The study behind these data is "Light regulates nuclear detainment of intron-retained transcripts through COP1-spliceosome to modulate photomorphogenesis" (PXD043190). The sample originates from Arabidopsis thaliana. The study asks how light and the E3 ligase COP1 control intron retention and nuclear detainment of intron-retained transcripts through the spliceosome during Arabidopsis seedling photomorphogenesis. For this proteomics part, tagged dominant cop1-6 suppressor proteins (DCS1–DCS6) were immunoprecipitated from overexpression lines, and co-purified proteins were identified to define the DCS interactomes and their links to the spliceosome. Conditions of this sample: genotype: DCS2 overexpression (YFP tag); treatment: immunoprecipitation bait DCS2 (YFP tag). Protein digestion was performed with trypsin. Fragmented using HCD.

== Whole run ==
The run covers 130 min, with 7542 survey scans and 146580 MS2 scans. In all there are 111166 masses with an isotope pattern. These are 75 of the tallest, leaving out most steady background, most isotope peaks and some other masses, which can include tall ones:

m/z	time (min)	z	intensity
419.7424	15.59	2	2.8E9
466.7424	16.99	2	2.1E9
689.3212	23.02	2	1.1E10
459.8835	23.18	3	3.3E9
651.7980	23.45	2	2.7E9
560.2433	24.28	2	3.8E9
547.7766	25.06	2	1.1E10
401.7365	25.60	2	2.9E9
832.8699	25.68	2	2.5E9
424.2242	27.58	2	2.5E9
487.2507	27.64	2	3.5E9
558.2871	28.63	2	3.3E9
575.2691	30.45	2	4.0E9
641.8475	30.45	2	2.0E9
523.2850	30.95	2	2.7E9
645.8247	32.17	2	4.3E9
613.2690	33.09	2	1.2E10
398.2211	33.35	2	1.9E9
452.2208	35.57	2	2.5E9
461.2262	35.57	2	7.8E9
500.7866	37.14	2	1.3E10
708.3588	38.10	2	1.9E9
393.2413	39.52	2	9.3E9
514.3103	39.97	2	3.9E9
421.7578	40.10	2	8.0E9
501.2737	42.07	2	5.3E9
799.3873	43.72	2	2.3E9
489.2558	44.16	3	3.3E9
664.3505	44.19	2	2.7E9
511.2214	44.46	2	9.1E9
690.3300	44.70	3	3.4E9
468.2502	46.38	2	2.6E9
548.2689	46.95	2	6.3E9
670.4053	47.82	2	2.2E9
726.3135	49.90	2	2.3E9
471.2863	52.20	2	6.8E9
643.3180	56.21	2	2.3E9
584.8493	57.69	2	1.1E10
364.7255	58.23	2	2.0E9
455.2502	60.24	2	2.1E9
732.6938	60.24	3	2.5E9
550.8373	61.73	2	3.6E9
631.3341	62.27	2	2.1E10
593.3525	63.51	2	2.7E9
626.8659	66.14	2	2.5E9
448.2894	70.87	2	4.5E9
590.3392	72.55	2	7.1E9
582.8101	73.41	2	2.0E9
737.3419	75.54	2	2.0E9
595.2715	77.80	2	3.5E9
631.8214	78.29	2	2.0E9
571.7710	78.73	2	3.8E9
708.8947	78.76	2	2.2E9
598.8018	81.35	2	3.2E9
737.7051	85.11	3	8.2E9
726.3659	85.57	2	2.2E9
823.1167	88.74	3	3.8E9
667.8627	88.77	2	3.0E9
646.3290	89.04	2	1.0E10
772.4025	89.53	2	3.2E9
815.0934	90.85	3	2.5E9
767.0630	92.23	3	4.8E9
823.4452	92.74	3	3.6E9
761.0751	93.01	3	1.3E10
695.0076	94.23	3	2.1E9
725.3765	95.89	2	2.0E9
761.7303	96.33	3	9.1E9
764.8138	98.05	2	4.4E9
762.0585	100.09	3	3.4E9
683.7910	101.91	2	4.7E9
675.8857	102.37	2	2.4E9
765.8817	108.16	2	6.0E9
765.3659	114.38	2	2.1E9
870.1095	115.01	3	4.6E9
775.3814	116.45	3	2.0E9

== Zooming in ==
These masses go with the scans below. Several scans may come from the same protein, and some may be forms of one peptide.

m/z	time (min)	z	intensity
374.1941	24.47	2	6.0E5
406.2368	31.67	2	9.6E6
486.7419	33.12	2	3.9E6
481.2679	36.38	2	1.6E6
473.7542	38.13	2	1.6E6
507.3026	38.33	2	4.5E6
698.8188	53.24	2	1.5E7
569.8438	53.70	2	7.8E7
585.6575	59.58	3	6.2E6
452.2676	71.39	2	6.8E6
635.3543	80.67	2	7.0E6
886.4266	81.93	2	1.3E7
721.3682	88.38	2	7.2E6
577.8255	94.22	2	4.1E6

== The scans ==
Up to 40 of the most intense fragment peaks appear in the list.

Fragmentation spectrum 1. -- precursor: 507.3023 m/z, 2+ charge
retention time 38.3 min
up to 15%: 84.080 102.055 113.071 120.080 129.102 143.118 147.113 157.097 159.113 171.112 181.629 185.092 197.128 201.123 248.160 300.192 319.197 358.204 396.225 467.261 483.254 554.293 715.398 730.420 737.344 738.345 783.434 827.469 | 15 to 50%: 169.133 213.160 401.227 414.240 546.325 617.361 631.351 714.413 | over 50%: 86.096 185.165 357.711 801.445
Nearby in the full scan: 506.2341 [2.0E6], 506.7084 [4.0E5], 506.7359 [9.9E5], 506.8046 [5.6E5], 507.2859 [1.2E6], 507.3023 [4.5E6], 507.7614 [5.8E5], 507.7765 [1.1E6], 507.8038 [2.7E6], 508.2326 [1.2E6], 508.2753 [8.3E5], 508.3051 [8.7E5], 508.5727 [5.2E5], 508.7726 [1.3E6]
Candidate peptides:
* VISPAGGLATK - almost certain
Peak identities:
185.165  a2
801.445  y9
357.711  y8(2+)
86.096  immonium L/I
714.413  y8
213.160  b2
617.361  y7
546.325  y6
401.227  y9(2+)
143.118  int. GL-CO
157.097  int. SP-CO
300.192  b3
129.102  y1-H2O
201.123  int. IS
147.113  y1
185.092  int. SP
467.261  int. PAGGLA
319.197  y3
171.112  int. GL
783.434  y9-H2O
248.160  y2
396.225  int. PAGGL
84.080  immonium K-NH3

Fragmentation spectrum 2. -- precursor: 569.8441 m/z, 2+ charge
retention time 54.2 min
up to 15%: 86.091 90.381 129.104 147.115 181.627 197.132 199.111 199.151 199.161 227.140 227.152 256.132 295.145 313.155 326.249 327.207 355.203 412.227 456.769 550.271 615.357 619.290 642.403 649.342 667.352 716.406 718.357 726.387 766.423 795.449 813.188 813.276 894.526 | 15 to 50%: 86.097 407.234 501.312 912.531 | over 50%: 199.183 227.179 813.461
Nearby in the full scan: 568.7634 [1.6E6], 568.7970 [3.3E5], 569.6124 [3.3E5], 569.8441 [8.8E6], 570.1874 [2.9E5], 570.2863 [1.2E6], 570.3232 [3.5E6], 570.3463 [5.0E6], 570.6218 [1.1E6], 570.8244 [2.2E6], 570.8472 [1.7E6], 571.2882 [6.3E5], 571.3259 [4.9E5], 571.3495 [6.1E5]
Candidate peptides:
* IIVPTNPSAVK - almost certain
Peak identities:
813.461  y8
227.179  b2
199.183  a2
407.234  y8(2+)
86.097  immonium L/I
912.531  y9
501.312  y5
716.406  y7
456.769  y9(2+)
615.357  y6
313.155  int. PTN
326.249  b3
355.203  int. PSAV
795.449  y8-H2O
147.115  y1
295.145  int. PTN-H2O
199.111  int. PT
129.104  y1-H2O
412.227  int. VPTN
197.132  int. VP
894.526  y9-H2O
256.132  int. PSA

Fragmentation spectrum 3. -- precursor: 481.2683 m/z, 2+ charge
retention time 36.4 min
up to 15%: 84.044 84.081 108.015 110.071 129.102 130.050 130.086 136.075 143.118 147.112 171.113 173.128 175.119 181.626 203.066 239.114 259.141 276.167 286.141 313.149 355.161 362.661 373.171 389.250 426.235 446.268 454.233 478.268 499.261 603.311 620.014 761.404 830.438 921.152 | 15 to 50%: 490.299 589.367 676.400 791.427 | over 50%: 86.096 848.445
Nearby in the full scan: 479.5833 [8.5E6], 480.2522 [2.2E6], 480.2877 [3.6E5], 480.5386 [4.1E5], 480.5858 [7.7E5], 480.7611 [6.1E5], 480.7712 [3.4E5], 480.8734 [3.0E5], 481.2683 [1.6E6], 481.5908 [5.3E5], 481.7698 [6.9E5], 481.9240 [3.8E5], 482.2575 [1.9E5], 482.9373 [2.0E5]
Candidate peptides:
* LGDSVTITR - almost certain
Peak identities:
86.096  immonium L/I
848.445  y8
490.299  y4
676.400  y6
791.427  y7
589.367  y5
171.113  b2
175.119  y1
143.118  a2
286.141  b3
830.438  y8-H2O
276.167  y2
389.250  y3
259.141  y2-NH3
373.171  b4
203.066  int. DS
355.161  b4-H2O
454.233  b5-H2O

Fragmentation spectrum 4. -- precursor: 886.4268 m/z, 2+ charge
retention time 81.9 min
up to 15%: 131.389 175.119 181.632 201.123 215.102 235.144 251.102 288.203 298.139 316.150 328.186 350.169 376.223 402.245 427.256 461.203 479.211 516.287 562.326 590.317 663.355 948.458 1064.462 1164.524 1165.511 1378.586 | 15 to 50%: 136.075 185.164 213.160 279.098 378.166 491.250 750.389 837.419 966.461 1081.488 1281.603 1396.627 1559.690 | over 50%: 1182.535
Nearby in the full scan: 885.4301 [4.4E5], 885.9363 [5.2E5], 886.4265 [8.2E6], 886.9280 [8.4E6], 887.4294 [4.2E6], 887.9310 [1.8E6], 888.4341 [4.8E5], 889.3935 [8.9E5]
Candidate peptides:
* LVYDVTDESSFNNIR - almost certain
Peak identities:
1182.535  y10
185.164  a2
1081.488  y9
837.419  y7
213.160  b2
966.461  y8
1396.627  y12
1281.603  y11
1559.690  y13
136.075  immonium Y
378.166  int. VYD
279.098  int. YD
491.250  b4
750.389  y6
663.355  y5
175.119  y1
516.287  y4
948.458  y8-H2O
1165.511  y10-NH3
1164.524  y10-H2O
251.102  int. YD-CO
288.203  y2
402.245  y3
376.223  b3
1064.462  y9-NH3
316.150  int. DVT
215.102  int. DV
298.139  int. DVT-H2O
201.123  int. VT
590.317  b5
479.211  int. YDVT

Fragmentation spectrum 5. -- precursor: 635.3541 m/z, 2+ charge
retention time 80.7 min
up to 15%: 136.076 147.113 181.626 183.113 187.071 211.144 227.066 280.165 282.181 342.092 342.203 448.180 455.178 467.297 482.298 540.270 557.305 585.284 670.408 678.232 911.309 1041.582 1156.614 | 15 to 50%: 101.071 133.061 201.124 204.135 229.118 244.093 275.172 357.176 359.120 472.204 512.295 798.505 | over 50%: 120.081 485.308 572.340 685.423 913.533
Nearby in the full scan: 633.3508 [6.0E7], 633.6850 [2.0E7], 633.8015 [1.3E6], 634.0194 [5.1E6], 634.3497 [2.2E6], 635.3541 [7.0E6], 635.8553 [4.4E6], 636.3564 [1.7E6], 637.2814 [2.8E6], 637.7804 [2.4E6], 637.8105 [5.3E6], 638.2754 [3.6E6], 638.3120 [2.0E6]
Candidate peptides:
* LDQDILSPLAGK - almost certain
Peak identities:
685.423  y7
485.308  y5
572.340  y6
913.533  y9
472.204  b4
244.093  int. DQ
798.505  y8
275.172  y3
512.295  y10-H2O(2+)
229.118  b2
359.120  int. DQD
204.135  y2
201.124  a2
357.176  b3
101.071  immonium Q
1156.614  y11
282.181  int. PLA
211.144  int. PL
342.203  int. DIL
585.284  b5
455.178  b4-NH3
147.113  y1

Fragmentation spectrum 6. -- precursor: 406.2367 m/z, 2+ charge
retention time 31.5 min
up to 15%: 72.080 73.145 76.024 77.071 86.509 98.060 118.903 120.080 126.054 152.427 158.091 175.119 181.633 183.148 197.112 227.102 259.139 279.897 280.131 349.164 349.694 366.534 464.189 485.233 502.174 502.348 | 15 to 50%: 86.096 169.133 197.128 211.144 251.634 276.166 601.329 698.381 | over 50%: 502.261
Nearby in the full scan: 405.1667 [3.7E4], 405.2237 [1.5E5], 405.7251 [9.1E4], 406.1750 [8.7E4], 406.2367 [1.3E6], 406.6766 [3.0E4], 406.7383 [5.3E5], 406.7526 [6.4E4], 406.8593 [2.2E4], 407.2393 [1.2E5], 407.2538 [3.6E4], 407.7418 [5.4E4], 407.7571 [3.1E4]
Candidate peptides:
* LPVPETR - almost certain
Peak identities:
502.261  y4
169.133  int. PV-CO
276.166  y2
211.144  b2
86.096  immonium L/I
601.329  y5
251.634  y4(2+)
698.381  y6
197.128  int. PV
183.148  a2
485.233  y4-NH3
72.080  immonium V
349.694  y6(2+)
175.119  y1
259.139  y2-NH3
227.102  int. PE
158.091  y1-NH3

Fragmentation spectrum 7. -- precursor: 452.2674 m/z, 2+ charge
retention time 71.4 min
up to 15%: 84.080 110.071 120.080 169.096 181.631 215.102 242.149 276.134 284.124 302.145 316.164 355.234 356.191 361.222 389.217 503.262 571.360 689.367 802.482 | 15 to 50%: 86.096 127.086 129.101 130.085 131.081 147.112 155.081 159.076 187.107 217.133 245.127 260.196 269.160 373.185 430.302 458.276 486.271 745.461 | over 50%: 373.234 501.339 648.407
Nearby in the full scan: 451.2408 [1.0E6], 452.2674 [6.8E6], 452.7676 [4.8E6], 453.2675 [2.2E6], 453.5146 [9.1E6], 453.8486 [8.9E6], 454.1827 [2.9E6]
Candidate peptides:
* TGPFAGILK - almost certain
Peak identities:
373.234  y7(2+)
648.407  y6
501.339  y5
217.133  int. PF-CO
745.461  y7
147.112  y1
131.081  a2
159.076  b2
260.196  y2
86.096  immonium L/I
486.271  int. PFAGI
430.302  y4
373.185  int. GPFA
129.101  y1-H2O
127.086  int. GP-CO
130.085  y1-NH3
245.127  int. PF
155.081  int. GP
802.482  y8
242.149  int. AGI
120.080  immonium F
84.080  immonium K-NH3
316.164  int. PFA
389.217  int. FAGI
276.134  int. FAG
355.234  int. AGIL

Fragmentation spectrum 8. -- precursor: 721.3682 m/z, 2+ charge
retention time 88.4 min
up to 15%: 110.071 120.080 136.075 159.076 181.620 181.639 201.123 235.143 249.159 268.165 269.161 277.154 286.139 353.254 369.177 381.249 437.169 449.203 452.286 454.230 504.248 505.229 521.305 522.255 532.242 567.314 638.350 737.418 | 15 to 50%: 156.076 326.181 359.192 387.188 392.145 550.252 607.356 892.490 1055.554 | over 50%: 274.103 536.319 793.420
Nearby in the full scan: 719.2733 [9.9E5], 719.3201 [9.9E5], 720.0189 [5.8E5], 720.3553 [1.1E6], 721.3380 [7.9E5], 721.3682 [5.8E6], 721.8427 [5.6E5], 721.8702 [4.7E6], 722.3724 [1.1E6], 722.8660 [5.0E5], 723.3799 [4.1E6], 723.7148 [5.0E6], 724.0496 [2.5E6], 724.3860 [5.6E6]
Candidate peptides:
* TGDLYVADAPLGLH - almost certain
Peak identities:
274.103  b3
536.319  y5
793.420  y8
892.490  y9
607.356  y6
156.076  y1
1055.554  y10
326.181  y3
387.188  b4
550.252  b5
359.192  a4
522.255  a5
286.139  int. GDL
136.075  immonium Y
277.154  int. LY
532.242  b5-H2O
268.165  int. PLG
269.161  y2
249.159  int. LY-CO
381.249  int. PLGL
159.076  b2
110.071  immonium H
449.203  int. GDLY
369.177  b4-H2O

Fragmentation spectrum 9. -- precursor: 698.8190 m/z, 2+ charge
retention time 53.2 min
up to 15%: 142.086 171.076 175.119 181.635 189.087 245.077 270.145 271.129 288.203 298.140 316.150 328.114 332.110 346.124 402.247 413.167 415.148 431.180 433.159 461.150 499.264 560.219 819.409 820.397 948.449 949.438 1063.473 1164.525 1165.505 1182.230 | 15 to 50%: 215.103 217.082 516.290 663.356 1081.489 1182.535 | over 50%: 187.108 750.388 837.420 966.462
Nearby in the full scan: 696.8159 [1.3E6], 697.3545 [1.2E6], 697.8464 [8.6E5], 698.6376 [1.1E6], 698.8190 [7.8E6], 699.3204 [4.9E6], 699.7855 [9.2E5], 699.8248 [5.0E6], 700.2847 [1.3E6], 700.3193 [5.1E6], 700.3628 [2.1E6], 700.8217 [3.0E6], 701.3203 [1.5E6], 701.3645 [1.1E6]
Relative to scan 4, the neutral mass is about 375.22 Da lighter. Recurring here: scan 4's y3, y4, y5, y6, y7, y8, y9 and y10. Moved by the same mass: that scan's b5 to 215.103 (b2 here).
Candidate peptides:
* DVTDESSFNNIR - almost certain
Peak identities:
187.108  a2
837.420  y7
966.462  y8
750.388  y6
1081.489  y9
1182.535  y10
215.103  b2
217.082  int. TD
663.356  y5
516.290  y4
175.119  y1
346.124  int. TDE
948.449  y8-H2O
316.150  b3
402.247  y3
288.203  y2
245.077  int. DE
298.140  b3-H2O
189.087  int. TD-CO
431.180  b4
413.167  b4-H2O
1164.525  y10-H2O
820.397  y7-NH3
819.409  y7-H2O
1165.505  y10-NH3
949.438  y8-NH3
328.114  int. TDE-H2O
433.159  int. TDES
1063.473  y9-H2O
499.264  y4-NH3
332.110  int. DES
560.219  b5

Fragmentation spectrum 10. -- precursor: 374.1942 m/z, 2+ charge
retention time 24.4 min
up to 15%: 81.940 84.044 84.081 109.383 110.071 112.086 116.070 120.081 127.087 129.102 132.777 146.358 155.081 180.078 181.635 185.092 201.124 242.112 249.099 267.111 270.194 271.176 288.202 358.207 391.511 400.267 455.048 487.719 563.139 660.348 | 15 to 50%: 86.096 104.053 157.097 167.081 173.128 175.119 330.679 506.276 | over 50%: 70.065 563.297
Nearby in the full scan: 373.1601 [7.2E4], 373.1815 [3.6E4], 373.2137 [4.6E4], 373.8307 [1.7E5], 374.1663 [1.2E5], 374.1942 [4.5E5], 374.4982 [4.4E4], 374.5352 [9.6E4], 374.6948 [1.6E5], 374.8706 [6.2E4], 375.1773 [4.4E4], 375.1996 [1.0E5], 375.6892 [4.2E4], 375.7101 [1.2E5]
Candidate peptides:
* SPGMSLR - highly likely
Peak identities:
563.297  y5
70.065  immonium P
157.097  a2
175.119  y1
330.679  y6(2+)
104.053  immonium M
167.081  b2-H2O
86.096  immonium L/I
506.276  y4
173.128  int. SL-CO
185.092  b2
155.081  int. PG
288.202  y2
270.194  y2-H2O
242.112  b3
271.176  y2-NH3
127.087  int. PG-CO
660.348  y6
358.207  y3-NH3
201.124  int. SL
112.086  immonium R-NH3

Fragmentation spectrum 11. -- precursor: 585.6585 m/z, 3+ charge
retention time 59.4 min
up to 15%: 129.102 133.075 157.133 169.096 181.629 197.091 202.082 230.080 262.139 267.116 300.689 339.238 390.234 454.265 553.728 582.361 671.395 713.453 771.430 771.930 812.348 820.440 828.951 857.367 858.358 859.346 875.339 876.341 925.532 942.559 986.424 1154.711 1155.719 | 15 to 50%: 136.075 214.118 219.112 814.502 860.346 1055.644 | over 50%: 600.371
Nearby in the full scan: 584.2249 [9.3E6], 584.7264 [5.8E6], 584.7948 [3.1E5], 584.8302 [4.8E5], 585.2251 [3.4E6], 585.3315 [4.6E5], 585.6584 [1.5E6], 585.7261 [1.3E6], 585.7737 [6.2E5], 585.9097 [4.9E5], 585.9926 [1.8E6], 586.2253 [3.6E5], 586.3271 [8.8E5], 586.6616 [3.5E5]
Candidate peptides:
* VNSNGEVLQTIPLKDK - almost certain
Peak identities:
600.371  y5
814.502  y7
214.118  b2
1055.644  y9
390.234  y3
942.559  y8
713.453  y6
771.930  y14(2+) M+1
925.532  y8-NH3
454.265  int. PLKD
129.102  y1-H2O
197.091  b2-NH3
262.139  y2
339.238  int. PLK
202.082  int. NS
1155.719  y10 M+1
771.430  y14(2+)
300.689  y5(2+)
1154.711  y10
582.361  y5-H2O

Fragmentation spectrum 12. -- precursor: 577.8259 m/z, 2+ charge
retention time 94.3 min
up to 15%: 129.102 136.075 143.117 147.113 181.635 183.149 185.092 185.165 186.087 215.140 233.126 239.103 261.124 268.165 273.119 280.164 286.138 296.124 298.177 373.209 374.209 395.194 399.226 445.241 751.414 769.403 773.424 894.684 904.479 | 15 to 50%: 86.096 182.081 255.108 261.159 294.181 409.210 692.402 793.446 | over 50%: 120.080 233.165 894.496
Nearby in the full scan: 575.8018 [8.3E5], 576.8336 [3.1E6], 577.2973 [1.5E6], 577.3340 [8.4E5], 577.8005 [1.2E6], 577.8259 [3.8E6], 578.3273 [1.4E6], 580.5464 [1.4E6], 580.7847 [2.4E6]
Candidate peptides:
* FITTIGIDFK - almost certain
Peak identities:
233.165  a2
894.496  y8
120.080  immonium F
86.096  immonium L/I
294.181  y2
692.402  y6
261.159  b2
793.446  y7
409.210  y3
373.209  int. TTIG
286.138  int. GID
147.113  y1
129.102  y1-H2O
445.241  b4-H2O
215.140  int. IT
399.226  int. IGID

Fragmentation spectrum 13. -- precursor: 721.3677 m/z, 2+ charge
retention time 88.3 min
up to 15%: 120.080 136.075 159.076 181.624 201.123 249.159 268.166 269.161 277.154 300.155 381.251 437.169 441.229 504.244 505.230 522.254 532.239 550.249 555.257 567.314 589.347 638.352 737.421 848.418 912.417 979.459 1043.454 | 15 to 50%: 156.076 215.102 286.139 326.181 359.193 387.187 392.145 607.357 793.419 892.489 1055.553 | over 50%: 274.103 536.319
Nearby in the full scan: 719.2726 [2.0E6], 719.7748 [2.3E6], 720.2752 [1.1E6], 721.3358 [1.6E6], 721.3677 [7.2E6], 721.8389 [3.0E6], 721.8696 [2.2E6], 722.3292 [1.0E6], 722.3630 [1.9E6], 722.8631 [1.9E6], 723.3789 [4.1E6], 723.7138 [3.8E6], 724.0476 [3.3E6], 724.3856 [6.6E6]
The same precursor as scan 8 and at about the same time. The peaks in common include that scan's y1, y2, y3, y5, y6, y8, y9 and y10.
Candidate peptides:
* TGDLYVADAPLGLH - almost certain
Peak identities:
274.103  b3
536.319  y5
793.419  y8
892.489  y9
286.139  int. GDL
607.357  y6
156.076  y1
1055.553  y10
326.181  y3
387.187  b4
359.193  a4
136.075  immonium Y
277.154  int. LY
381.251  int. PLGL
550.249  b5
522.254  a5
532.239  b5-H2O
249.159  int. LY-CO
159.076  b2
269.161  y2
268.166  int. PLG

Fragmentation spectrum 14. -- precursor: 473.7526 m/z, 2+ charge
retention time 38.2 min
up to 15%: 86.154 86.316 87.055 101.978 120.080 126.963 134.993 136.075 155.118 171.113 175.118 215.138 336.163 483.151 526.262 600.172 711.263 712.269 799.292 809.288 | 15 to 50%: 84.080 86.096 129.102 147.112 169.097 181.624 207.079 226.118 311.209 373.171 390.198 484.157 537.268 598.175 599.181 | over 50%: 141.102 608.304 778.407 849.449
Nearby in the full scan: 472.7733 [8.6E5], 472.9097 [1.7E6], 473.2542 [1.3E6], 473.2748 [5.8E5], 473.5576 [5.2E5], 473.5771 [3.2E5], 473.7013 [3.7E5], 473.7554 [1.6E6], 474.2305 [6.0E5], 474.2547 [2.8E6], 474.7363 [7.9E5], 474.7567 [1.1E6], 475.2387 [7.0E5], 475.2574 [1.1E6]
Candidate peptides:
* PAGIAFNEK - almost certain
Peak identities:
141.102  a2
849.449  y8
608.304  y5
778.407  y7
226.118  b3
86.096  immonium L/I
169.097  b2
537.268  y4
390.198  y3
147.112  y1
373.171  y3-NH3
84.080  immonium K-NH3
129.102  y1-H2O
120.080  immonium F
171.113  int. GI
87.055  immonium N

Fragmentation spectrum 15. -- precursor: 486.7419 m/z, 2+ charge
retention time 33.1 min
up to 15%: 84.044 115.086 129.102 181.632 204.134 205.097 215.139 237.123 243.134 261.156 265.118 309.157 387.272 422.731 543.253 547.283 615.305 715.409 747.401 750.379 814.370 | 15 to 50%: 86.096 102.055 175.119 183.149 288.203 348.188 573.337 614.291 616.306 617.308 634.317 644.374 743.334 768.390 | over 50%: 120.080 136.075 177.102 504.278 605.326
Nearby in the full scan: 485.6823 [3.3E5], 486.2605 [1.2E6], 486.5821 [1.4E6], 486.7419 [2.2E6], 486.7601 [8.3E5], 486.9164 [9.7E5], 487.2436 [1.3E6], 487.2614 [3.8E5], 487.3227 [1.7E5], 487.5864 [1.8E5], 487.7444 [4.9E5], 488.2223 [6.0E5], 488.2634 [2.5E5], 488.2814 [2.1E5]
Candidate peptides:
* GFYTGVSGGK - almost certain
Peak identities:
136.075  immonium Y
177.102  a2
605.326  y7
504.278  y6
120.080  immonium F
768.390  y8
348.188  y4
205.097  b2
261.156  y3
237.123  int. YT-CO
129.102  y1-H2O
750.379  y8-H2O
204.134  y2
265.118  int. YT

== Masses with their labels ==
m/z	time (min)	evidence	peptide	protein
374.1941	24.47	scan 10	SPGMSLR	Uncharacterized protein (A0A654EU67)
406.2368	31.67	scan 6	LPVPETR	SSL12
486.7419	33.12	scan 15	GFYTGVSGGK	SSL12
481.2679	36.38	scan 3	LGDSVTITR	RPL22B
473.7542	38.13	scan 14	PAGIAFNEK	SSL12
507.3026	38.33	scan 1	VISPAGGLATK	SSL12
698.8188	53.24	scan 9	DVTDESSFNNIR	RABE1C (or a close relative)
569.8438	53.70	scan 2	IIVPTNPSAVK	SSL12
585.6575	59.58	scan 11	VNSNGEVLQTIPLKDK	SSL12
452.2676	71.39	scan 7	TGPFAGILK	SSL12
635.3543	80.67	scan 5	LDQDILSPLAGK	Uncharacterized protein (A0A654EU67)
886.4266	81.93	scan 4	LVYDVTDESSFNNIR	RABE1C (or a close relative)
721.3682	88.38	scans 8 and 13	TGDLYVADAPLGLH	SSL12
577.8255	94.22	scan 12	FITTIGIDFK	RABE1C (or a close relative)

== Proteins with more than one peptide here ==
- Scans 1, 2, 6, 7, 8, 11, 13, 14 and 15: 8 peptides of Protein STRICTOSIDINE SYNTHASE-LIKE 12 (SSL12, P94111). These scans cover residues 30-36, 50-59, 99-132, 270-296 and 318-326 of its 335 residues.
- Scans 4, 9 and 12: 3 peptides of Ras-related protein RABE1c (RABE1C, P28186). These scans cover residues 44-53 and 93-107 of its 216 residues. Each could also come from a close relative.
- Scans 5 and 10: 2 peptides of Uncharacterized protein (AN1_LOCUS6532, A0A654EU67). These scans cover residues 235-246 and 263-269 of its 415 residues.